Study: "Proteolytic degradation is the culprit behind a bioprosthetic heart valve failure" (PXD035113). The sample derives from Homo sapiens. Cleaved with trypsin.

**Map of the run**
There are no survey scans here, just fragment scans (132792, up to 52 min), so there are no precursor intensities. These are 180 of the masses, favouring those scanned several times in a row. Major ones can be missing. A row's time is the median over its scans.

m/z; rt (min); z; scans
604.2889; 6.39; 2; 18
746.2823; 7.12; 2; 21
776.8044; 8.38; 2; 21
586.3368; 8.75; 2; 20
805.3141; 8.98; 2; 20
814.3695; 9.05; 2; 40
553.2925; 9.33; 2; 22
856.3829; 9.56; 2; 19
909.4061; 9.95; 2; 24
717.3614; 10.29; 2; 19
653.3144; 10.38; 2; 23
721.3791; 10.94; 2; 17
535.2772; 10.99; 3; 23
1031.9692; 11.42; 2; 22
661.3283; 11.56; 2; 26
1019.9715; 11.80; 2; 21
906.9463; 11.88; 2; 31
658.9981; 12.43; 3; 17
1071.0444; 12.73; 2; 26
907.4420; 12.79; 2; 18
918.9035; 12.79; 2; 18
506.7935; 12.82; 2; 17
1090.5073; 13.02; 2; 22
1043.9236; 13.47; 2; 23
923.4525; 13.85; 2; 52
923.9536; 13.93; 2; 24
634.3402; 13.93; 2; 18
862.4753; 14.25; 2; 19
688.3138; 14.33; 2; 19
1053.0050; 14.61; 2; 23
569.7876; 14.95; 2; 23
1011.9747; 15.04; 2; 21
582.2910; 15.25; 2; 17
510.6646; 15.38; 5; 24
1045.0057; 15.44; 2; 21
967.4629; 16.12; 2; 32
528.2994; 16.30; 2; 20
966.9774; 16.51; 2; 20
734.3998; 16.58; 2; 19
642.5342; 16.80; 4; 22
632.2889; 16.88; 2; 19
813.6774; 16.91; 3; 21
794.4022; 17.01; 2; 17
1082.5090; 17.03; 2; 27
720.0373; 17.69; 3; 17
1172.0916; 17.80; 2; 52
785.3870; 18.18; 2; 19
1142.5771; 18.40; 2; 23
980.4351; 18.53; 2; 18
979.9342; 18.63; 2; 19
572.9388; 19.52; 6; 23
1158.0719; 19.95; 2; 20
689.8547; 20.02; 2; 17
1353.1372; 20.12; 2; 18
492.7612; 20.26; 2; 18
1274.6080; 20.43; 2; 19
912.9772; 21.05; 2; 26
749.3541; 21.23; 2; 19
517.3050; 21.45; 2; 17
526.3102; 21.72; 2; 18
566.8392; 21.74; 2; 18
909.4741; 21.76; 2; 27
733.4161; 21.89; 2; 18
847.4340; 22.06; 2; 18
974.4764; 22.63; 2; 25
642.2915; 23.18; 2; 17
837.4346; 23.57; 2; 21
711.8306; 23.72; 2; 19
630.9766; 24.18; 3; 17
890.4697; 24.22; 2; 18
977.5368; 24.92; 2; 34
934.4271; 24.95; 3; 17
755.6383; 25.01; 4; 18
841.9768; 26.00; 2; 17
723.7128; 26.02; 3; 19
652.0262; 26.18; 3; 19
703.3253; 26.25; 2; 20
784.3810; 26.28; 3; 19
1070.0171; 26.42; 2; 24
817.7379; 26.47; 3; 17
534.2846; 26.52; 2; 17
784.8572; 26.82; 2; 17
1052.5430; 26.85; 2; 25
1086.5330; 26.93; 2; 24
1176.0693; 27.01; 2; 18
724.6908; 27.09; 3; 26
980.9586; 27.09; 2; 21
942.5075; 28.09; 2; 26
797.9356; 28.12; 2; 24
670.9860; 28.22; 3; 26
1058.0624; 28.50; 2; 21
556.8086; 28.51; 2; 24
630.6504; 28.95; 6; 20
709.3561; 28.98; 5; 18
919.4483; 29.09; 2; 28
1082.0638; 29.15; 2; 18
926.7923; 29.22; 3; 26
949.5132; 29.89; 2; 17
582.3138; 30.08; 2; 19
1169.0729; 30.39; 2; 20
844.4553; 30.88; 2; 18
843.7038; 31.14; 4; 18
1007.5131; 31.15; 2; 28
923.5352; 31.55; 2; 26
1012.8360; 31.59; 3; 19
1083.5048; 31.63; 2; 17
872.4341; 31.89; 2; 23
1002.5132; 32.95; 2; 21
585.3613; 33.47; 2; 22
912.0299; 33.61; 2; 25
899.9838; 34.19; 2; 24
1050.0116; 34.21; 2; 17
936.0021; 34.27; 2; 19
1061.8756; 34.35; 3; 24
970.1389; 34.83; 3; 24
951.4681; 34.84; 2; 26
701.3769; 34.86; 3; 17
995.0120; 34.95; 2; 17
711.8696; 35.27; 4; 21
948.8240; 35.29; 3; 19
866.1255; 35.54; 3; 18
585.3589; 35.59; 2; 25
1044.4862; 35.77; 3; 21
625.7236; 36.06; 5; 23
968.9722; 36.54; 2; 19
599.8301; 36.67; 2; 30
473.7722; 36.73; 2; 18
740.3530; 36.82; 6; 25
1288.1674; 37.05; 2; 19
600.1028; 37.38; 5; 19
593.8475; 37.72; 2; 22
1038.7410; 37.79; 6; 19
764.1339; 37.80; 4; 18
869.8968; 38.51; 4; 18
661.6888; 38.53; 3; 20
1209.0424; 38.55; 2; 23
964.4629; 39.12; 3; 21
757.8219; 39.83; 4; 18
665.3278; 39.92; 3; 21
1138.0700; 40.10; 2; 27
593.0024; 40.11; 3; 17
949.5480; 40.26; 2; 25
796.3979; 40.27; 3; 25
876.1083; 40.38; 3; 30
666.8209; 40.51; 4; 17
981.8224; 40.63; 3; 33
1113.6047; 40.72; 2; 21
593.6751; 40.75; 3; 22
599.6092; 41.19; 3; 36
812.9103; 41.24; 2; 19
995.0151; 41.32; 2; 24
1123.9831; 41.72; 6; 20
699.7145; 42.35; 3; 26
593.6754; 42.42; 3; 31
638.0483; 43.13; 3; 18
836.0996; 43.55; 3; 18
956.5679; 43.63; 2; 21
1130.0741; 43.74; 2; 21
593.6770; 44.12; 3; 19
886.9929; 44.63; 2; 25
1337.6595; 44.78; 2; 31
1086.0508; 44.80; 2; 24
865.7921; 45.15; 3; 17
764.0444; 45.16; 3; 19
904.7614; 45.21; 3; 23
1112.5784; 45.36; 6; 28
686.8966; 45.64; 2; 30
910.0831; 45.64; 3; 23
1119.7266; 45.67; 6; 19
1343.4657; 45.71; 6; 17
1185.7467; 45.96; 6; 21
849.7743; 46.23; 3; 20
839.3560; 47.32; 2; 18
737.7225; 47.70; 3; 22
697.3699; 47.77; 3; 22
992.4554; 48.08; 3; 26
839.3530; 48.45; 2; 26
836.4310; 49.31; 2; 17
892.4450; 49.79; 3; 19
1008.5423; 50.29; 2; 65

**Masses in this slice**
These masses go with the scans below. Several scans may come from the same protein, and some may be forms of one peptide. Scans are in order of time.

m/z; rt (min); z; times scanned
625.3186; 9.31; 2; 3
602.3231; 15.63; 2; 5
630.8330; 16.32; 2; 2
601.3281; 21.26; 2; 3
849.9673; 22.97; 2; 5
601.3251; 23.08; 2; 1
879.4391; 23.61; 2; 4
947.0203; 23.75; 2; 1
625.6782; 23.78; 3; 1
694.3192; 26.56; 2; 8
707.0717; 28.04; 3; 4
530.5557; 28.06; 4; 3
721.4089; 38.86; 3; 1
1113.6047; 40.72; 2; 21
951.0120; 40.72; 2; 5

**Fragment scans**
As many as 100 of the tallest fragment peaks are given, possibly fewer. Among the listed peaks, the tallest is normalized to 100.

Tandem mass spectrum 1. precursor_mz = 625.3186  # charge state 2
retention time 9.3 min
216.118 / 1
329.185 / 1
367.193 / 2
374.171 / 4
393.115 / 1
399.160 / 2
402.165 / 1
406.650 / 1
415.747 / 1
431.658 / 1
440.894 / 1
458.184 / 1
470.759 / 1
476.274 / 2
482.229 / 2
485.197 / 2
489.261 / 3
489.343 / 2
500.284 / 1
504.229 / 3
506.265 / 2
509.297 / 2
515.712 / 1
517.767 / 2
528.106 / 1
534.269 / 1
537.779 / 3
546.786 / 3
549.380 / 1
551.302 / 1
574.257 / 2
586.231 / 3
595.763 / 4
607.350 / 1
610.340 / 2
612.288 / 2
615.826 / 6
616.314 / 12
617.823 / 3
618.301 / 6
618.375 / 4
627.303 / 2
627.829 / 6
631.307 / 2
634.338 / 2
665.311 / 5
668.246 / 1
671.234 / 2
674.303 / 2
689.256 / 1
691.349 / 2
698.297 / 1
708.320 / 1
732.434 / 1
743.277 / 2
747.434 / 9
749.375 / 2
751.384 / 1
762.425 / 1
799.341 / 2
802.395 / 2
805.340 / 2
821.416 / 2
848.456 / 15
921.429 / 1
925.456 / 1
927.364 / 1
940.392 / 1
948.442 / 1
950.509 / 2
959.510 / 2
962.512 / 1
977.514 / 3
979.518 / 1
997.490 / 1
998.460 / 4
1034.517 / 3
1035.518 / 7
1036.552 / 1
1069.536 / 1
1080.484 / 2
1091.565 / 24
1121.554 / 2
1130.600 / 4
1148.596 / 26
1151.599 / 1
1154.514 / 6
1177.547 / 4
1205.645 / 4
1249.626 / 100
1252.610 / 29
Peptide matches:
  TGGGETEETLKK - confident
Protein: Periostin (POSTN, Q15063)
What each peak is: 402.165 b5 | 485.197 b6-H2O | 489.261 y8 2+ | 489.343 y4 | 517.767 y9 2+ | 537.779 y10-NH3 2+ | 616.314 parent-H2O 2+ | 618.375 y5 | 743.277 b8-H2O | 747.434 y6 | 848.456 y7 | 959.510 y8-H2O | 977.514 y8 | 1034.517 y9 | 1091.565 y10 | 1148.596 y11 | 1249.626 parent

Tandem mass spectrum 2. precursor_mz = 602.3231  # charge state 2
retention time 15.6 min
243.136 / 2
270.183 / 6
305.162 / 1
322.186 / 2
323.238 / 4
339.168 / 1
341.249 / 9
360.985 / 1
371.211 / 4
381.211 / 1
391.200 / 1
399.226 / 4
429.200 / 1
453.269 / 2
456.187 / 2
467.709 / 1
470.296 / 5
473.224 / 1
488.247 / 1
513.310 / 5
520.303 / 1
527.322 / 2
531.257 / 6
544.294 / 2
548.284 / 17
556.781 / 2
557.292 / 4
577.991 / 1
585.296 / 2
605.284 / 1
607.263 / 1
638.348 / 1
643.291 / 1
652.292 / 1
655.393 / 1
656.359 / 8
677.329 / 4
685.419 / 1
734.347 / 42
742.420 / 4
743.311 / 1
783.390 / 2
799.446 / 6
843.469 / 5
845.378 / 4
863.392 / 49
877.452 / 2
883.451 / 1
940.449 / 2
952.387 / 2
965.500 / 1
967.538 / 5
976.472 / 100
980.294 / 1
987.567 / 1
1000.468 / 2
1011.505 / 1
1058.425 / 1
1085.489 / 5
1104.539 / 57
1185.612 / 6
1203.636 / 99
Peptide matches:
  VKIEGEPEFR - confident
Protein: Periostin (POSTN, Q15063)
What each peak is: 243.136 IE internal | 305.162 y2-NH3 | 322.186 y2 | 323.238 b3-H2O | 339.168 y5 2+ | 341.249 b3 | 429.200 IEGE internal | 453.269 b4-NH3 | 470.296 b4 | 527.322 b5 | 531.257 y4-NH3 | 548.284 y4 | 638.348 b6-H2O | 656.359 b6 | 677.329 y5 | 734.347 y6 | 845.378 y7-H2O | 863.392 y7 | 976.472 y8 | 1011.505 b9-H2O | 1203.636 parent

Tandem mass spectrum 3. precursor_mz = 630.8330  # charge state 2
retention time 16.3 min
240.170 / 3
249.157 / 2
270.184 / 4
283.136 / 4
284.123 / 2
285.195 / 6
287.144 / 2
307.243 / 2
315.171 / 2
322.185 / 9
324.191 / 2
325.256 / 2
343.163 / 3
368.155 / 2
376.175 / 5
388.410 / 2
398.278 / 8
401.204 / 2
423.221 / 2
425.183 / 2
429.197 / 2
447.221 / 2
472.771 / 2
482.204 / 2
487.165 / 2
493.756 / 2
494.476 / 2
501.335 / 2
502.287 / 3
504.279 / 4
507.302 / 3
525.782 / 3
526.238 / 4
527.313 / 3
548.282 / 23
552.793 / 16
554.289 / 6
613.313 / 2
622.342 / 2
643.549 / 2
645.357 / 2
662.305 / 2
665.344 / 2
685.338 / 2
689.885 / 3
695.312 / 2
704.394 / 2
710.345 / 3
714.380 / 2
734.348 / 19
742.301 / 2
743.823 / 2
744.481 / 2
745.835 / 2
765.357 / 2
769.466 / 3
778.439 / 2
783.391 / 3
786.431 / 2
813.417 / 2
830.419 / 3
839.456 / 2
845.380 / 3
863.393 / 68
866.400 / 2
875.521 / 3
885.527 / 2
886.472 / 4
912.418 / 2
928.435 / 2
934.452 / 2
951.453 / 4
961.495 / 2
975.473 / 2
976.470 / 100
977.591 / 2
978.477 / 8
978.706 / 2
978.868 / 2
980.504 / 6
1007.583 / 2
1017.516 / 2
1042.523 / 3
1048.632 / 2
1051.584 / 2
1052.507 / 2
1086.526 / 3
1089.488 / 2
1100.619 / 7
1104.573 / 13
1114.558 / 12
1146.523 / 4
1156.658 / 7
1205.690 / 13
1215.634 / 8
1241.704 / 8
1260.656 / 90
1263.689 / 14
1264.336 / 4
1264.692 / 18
Relative to scan 2, the neutral mass is about 57.02 Da heavier. Shared peaks include that scan's y2, y4, y6, y7 and y8. Moved by the same mass: that scan's b3 to 398.278, b4 to 527.313.
Peptide matches:
  (+57.02)-VKIEGEPEFR - likely
Protein: Periostin (POSTN, Q15063), if the peptide is right
What each peak is: 284.123 GEP internal | 285.195 b2 | 322.185 y2 | 398.278 b3 | 429.197 IEGE internal | 527.313 b4 | 548.282 y4 | 552.793 y9 2+ | 734.348 y6 | 845.380 y7-H2O | 863.393 y7 | 976.470 y8 | 1086.526 b9 | 1104.573 y9 | 1260.656 parent

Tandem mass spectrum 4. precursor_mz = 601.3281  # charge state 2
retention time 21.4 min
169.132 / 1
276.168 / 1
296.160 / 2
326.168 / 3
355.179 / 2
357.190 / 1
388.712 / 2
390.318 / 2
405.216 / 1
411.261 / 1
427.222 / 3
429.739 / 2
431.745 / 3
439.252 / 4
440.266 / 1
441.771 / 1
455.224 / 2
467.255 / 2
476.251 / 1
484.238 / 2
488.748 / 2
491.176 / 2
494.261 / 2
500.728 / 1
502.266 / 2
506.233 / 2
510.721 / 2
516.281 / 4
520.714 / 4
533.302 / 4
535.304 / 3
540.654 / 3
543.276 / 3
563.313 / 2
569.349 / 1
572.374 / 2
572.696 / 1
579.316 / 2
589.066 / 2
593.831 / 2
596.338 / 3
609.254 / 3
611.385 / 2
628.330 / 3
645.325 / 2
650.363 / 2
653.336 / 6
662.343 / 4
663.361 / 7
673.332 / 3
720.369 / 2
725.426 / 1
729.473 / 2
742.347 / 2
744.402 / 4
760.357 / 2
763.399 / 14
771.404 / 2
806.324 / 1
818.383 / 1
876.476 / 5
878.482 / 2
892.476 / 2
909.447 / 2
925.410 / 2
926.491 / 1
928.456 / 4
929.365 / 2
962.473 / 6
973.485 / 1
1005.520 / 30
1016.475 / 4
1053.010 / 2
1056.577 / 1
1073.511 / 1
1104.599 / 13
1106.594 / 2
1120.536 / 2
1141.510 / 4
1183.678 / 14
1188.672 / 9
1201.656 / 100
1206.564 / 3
Peptide matches:
  PVEITEKETR - confident
Protein: Periostin (POSTN, Q15063)
What each peak is: 169.132 a2 | 276.168 y2 | 326.168 b3 | 405.216 y3 | 411.261 a4 | 429.739 y7-H2O 2+ | 439.252 b4 | 455.224 b8-NH3 2+ | 494.261 y8-H2O 2+ | 516.281 y4-NH3 | 533.302 y4 | 645.325 y5-NH3 | 662.343 y5 | 763.399 y6 | 876.476 y7 | 909.447 b8-NH3 | 926.491 b8 | 1005.520 y8 | 1104.599 y9

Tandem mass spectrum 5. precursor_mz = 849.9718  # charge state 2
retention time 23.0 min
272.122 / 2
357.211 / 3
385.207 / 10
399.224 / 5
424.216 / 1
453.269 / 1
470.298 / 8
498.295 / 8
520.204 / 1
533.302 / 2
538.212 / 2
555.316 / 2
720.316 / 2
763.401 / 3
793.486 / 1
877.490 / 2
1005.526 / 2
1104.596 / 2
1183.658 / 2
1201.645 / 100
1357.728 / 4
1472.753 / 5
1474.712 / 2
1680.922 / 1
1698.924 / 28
Relative to scan 4, this peptide measures about 497.29 Da heavier. The peaks in common include scan 4's y4, y6, y8 and y9.
Peptide matches:
  IIDGVPVEITEKETR - confident
Protein: Periostin (POSTN, Q15063)
What each peak is: 385.207 IDGV internal | 399.224 b4 | 470.298 a5 | 498.295 b5 | 533.302 y4 | 763.401 y6 | 1005.526 y8 | 1104.596 y9 | 1201.645 y10 | 1357.728 y12 | 1472.753 y13 | 1698.924 parent

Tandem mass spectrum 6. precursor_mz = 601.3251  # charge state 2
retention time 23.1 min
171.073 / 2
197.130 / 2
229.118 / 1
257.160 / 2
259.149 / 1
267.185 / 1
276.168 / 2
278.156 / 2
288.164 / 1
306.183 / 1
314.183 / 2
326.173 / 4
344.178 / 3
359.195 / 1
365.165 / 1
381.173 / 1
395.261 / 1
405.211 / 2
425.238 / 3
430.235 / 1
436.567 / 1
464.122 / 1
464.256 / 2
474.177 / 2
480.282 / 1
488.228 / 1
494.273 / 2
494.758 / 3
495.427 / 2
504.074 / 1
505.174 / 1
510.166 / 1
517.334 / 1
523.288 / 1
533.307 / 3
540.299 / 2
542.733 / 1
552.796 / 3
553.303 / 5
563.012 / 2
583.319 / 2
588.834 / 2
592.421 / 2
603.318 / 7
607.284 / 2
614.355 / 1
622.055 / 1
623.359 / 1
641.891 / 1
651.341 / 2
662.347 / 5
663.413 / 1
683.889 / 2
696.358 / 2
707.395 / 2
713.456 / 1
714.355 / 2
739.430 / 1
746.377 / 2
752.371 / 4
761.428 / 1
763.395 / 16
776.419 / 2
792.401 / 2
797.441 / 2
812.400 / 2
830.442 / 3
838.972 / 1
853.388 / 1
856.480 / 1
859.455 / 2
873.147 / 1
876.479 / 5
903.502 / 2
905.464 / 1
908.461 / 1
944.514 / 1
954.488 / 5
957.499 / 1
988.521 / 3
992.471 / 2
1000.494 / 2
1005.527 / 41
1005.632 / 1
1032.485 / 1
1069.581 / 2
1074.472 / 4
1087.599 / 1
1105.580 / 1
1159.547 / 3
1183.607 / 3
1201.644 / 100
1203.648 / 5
The same precursor as scan 4, but 2 min later. The peaks in common include that scan's b3, y2, y3, y4, y5, y6, y7 and y8.
Peptide matches:
  PVEITEKETR - confident
Protein: Periostin (POSTN, Q15063)
What each peak is: 197.130 b2 | 276.168 y2 | 326.173 b3 | 359.195 TEK internal | 405.211 y3 | 430.235 y7-NH3 2+ | 494.758 y8-NH3 2+ | 533.307 y4 | 540.299 b5 | 552.796 y9 2+ | 651.341 b6-H2O | 662.347 y5 | 746.377 y6-NH3 | 763.395 y6 | 797.441 b7 | 859.455 y7-NH3 | 876.479 y7 | 908.461 b8-H2O | 1005.527 y8 | 1201.644 parent

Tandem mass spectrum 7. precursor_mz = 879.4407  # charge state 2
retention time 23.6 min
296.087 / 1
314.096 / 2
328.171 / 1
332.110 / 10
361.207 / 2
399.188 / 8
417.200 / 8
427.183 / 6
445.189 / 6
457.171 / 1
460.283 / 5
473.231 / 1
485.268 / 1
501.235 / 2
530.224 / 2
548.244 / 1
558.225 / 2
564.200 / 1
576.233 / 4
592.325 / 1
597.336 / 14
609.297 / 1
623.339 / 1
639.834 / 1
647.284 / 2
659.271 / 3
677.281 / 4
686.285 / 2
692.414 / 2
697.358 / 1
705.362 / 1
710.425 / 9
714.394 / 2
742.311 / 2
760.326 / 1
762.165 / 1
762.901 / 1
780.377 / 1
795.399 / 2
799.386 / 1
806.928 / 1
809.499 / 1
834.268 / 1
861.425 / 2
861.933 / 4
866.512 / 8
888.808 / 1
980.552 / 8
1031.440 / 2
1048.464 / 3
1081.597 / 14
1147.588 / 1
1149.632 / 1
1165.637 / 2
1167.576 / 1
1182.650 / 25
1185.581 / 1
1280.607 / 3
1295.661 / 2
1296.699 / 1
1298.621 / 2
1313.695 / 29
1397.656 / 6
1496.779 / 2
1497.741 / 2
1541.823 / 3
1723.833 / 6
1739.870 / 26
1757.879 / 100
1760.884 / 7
Peptide matches:
  ESDIMTTNGVIHVVDK - confident
Protein: Periostin (POSTN, Q15063)
What each peak is: 314.096 b3-H2O | 332.110 b3 | 361.207 y3 | 417.200 a4 | 427.183 b4-H2O | 445.189 b4 | 460.283 y4 | 558.225 b5-H2O | 576.233 b5 | 597.336 y5 | 659.271 b6-H2O | 677.281 b6 | 692.414 y6-H2O | 710.425 y6 | 760.326 b7-H2O | 762.901 y14-NH3 2+ | 809.499 y7 | 866.512 y8 | 980.552 y9 | 1031.440 b10-NH3 | 1048.464 b10 | 1081.597 y10 | 1165.637 y11-NH3 | 1182.650 y11 | 1280.607 b12-H2O | 1295.661 y12-H2O | 1298.621 b12 | 1313.695 y12 | 1397.656 b13 | 1541.823 y14 | 1757.879 parent

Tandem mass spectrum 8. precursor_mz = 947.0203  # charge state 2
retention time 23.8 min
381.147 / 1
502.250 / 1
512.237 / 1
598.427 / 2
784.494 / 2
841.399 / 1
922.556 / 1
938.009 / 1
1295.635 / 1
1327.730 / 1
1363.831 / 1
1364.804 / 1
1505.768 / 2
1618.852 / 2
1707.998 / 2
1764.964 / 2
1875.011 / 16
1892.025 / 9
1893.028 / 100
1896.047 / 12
Peptide matches:
  EGETITEVIHGEPIIKK - probable
Protein: Periostin (POSTN, Q15063)
What each peak is: 512.237 b5-H2O | 598.427 y5 | 784.494 y7 | 841.399 b8-H2O | 938.009 parent-H2O 2+ | 1295.635 b12 | 1363.831 y12 | 1505.768 b14 | 1618.852 b15

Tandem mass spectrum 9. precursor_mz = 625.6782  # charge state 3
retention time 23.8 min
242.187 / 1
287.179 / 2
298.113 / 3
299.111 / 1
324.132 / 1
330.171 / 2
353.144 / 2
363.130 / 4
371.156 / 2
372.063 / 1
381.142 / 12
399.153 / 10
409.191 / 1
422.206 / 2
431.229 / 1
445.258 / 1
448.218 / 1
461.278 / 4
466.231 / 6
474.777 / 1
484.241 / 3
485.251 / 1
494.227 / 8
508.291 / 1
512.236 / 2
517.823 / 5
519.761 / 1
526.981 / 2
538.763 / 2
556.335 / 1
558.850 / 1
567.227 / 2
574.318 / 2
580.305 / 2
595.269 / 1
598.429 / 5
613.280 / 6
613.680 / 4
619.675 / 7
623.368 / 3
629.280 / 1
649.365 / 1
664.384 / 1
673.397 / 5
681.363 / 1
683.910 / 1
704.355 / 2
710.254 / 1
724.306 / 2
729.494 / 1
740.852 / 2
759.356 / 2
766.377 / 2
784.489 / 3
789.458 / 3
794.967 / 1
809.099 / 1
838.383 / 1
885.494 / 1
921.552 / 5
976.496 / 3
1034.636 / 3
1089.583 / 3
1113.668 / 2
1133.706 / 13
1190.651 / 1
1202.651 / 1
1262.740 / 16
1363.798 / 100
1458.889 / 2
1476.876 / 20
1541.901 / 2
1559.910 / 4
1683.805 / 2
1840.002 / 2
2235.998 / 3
Peptide matches:
  (-18.01)-EGETITEVIHGEPIIKK - likely
Protein: Periostin (POSTN, Q15063), if the peptide is right
What each peak is: 242.187 IK internal | 324.132 HGE internal | 371.156 a4 | 381.142 b4-H2O | 399.153 b4 | 461.278 y8 2+ | 484.241 a5 | 494.227 b5-H2O | 512.236 b5 | 517.823 y9 2+ | 558.850 y10-NH3 2+ | 595.269 b6-H2O | 598.429 y5 | 613.280 b6 | 619.675 parent-H2O 3+ | 623.368 y11-NH3 2+ | 673.397 y12-H2O 2+ | 724.306 b7-H2O | 784.489 y7 | 789.458 y14 2+ | 921.552 y8 | 1034.636 y9 | 1133.706 y10 | 1262.740 y11 | 1363.798 y12 | 1458.889 y13-H2O | 1476.876 y13 | 1559.910 y14-H2O

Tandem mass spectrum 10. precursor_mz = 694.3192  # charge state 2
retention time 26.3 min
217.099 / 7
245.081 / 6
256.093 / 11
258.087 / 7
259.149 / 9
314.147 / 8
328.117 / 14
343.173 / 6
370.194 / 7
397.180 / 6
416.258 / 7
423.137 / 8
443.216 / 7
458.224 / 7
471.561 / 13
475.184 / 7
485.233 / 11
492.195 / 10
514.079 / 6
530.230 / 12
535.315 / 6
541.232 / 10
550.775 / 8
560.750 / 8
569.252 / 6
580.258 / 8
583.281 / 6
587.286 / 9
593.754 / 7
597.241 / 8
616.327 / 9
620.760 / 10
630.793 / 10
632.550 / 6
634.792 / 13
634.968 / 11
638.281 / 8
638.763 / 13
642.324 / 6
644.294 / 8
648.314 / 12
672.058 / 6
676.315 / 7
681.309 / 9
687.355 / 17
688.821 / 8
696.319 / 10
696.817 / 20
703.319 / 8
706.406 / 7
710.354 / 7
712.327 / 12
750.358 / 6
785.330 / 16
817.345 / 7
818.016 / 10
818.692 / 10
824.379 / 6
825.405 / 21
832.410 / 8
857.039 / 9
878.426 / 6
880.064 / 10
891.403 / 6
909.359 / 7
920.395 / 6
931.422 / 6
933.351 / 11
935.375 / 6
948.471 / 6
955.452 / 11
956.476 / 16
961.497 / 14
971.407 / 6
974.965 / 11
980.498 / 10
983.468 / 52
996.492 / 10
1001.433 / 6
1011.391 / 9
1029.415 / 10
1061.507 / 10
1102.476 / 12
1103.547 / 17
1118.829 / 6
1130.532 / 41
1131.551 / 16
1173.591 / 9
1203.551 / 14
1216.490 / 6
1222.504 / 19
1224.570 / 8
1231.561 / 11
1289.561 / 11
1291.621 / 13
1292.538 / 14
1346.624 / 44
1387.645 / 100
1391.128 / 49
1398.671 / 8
Peptide matches: unassigned

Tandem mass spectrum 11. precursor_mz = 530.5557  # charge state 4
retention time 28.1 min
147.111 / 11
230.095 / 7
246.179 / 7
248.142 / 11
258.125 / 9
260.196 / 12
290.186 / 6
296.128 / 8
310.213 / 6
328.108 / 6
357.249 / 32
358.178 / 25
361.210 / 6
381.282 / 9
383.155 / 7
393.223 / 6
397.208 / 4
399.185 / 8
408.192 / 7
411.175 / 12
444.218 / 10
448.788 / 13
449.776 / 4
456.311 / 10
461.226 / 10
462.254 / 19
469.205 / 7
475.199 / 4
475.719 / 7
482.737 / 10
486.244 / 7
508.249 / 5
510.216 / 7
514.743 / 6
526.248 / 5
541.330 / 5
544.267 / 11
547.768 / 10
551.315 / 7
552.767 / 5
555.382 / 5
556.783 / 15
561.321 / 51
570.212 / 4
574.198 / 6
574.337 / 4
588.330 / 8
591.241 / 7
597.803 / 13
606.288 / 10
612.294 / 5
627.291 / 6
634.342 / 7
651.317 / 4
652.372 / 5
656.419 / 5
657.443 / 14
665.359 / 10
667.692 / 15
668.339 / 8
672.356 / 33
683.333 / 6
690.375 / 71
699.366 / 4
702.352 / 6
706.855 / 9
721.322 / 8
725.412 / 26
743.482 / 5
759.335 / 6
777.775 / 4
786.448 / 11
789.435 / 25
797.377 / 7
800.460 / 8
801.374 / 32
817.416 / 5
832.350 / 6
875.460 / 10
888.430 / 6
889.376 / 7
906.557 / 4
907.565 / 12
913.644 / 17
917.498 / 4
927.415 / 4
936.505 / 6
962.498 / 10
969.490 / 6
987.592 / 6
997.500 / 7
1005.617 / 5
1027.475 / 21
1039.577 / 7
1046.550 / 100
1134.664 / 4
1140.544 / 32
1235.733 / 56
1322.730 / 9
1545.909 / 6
Peptide matches:
  LIKEGETITEVIHGEPIIK - probable
Protein: Periostin (POSTN, Q15063)
What each peak is: 147.111 y1 | 260.196 y2 | 541.330 b5 | 652.372 b6-H2O | 725.412 y13 2+ | 906.557 y8 | 987.592 y9-H2O | 1005.617 y9 | 1134.664 y10

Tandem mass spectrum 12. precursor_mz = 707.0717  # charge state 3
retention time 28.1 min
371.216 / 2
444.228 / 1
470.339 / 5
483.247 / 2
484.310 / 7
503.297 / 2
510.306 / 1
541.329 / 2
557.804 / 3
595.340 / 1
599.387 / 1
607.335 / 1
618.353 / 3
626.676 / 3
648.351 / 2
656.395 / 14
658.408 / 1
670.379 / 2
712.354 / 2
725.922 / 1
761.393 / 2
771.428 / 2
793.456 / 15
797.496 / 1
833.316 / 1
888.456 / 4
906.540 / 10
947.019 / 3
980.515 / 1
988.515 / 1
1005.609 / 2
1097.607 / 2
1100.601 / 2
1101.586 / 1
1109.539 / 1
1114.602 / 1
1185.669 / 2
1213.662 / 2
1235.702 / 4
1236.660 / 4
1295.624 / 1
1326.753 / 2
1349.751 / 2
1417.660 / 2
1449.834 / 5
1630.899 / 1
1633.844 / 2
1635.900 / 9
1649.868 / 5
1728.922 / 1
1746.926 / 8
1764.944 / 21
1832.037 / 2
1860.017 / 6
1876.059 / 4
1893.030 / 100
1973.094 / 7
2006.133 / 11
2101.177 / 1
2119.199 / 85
Same neutral mass as scan 11, at another charge and at about the same time. Shared peaks include that scan's b5, y8 and y9.
Peptide matches:
  LIKEGETITEVIHGEPIIK - confident
Protein: Periostin (POSTN, Q15063)
What each peak is: 470.339 y4 | 484.310 b4 | 541.329 b5 | 557.804 b10 2+ | 599.387 y5 | 607.335 b11 2+ | 618.353 y11 2+ | 656.395 y6 | 670.379 b6 | 771.428 b7 | 793.456 y7 | 906.540 y8 | 947.019 y17 2+ | 1005.609 y9 | 1114.602 b10 | 1185.669 a11 | 1213.662 b11 | 1235.702 y11 | 1326.753 b12 | 1449.834 y13 | 1635.900 y15 | 1649.868 b15 | 1728.922 b16-H2O | 1746.926 b16 | 1764.944 y16 | 1860.017 b17 | 1893.030 y17 | 1973.094 b18 | 2006.133 y18 | 2119.199 parent

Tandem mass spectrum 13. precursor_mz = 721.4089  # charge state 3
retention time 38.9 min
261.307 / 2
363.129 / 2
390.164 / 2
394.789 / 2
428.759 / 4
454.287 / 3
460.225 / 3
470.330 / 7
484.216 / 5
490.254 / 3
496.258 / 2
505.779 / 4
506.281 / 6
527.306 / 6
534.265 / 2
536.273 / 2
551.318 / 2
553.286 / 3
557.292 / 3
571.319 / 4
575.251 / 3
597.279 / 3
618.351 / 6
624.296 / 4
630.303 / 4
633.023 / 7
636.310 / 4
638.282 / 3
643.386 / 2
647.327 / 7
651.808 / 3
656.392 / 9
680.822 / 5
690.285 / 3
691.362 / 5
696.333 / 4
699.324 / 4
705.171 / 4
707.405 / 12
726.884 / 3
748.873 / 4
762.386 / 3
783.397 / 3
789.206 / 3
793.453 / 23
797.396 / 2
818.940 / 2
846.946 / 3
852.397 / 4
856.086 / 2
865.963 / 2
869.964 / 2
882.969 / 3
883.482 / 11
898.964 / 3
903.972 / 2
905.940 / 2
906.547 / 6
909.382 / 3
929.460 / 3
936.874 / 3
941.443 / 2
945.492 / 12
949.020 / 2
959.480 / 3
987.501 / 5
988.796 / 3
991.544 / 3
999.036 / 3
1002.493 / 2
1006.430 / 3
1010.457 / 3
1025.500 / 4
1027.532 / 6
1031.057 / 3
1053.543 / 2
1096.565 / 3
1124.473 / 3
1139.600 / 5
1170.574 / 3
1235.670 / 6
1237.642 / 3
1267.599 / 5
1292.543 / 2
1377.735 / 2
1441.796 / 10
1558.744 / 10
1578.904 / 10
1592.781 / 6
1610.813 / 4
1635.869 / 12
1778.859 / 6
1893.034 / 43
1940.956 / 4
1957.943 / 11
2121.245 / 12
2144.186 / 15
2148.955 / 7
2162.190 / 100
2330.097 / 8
Relative to scan 12, the neutral mass is about 43.01 Da heavier. The peaks in common include that scan's y4, y6, y7, y8, y11 2+, y15 and y17.
Peptide matches:
  (+43.01)-LIKEGETITEVIHGEPIIK - likely
  LIK(+43.01)EGETITEVIHGEPIIK - unlikely
The peaks do not settle the modification site.
Protein: Periostin (POSTN, Q15063)
What each peak is, assuming the first: 470.330 y4 | 505.779 b9-H2O 2+ | 506.281 b9-NH3 2+ | 618.351 y11 2+ | 656.392 y6 | 793.453 y7 | 797.396 b7-NH3 | 846.946 b15 2+ | 882.969 y16 2+ | 906.547 y8 | 1139.600 b10-H2O | 1578.904 y14 | 1635.869 y15 | 1893.034 y17 | 2162.190 parent

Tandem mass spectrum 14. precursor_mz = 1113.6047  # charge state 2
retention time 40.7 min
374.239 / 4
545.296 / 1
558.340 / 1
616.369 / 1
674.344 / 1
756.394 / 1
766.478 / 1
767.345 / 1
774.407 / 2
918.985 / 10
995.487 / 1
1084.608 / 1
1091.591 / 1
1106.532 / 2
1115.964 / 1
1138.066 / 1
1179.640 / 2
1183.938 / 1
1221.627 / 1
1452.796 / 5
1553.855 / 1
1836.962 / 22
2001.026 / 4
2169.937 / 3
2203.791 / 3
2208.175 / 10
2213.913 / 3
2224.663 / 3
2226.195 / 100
Peptide matches:
  LLYPADTPVGNDQLLEILNK - probable
Protein: Periostin (POSTN, Q15063)
What each peak is: 374.239 y3 | 616.369 y5 | 756.394 b7-H2O | 774.407 b7 | 918.985 y17 2+ | 1452.796 y13 | 1553.855 y14 | 1836.962 y17 | 2226.195 parent

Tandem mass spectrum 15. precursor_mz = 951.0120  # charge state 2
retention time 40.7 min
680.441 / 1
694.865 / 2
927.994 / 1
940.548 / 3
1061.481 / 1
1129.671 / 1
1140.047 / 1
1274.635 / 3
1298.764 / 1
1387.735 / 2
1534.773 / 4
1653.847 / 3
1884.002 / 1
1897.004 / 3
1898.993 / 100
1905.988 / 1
Peptide matches: none found

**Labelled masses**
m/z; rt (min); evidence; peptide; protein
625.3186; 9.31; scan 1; TGGGETEETLKK; POSTN
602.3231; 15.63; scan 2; VKIEGEPEFR; POSTN
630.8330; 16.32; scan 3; (+57.02)-VKIEGEPEFR (uncertain); POSTN, if the peptide is right
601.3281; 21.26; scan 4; PVEITEKETR; POSTN
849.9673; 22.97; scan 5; IIDGVPVEITEKETR; POSTN
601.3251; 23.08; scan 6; PVEITEKETR; POSTN
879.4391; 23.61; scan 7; ESDIMTTNGVIHVVDK; POSTN
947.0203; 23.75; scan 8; EGETITEVIHGEPIIKK; POSTN
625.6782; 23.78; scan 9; (-18.01)-EGETITEVIHGEPIIKK (uncertain); POSTN, if the peptide is right
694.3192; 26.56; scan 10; not assigned; -
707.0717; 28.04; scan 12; LIKEGETITEVIHGEPIIK; POSTN
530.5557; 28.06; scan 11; LIKEGETITEVIHGEPIIK; POSTN
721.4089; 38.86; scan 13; (+43.01)-LIKEGETITEVIHGEPIIK (site uncertain); POSTN
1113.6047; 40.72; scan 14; LLYPADTPVGNDQLLEILNK; POSTN
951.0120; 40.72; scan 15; not assigned; -

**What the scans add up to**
- Scans 1, 2, 4, 5, 6, 7, 8, 11, 12, 13 and 14: 8 peptides of Periostin (POSTN, Q15063). These scans cover residues 611-646, 703-732, 736-750 and 767-778 of its 836 residues. Scans 3 and 9 may belong here too.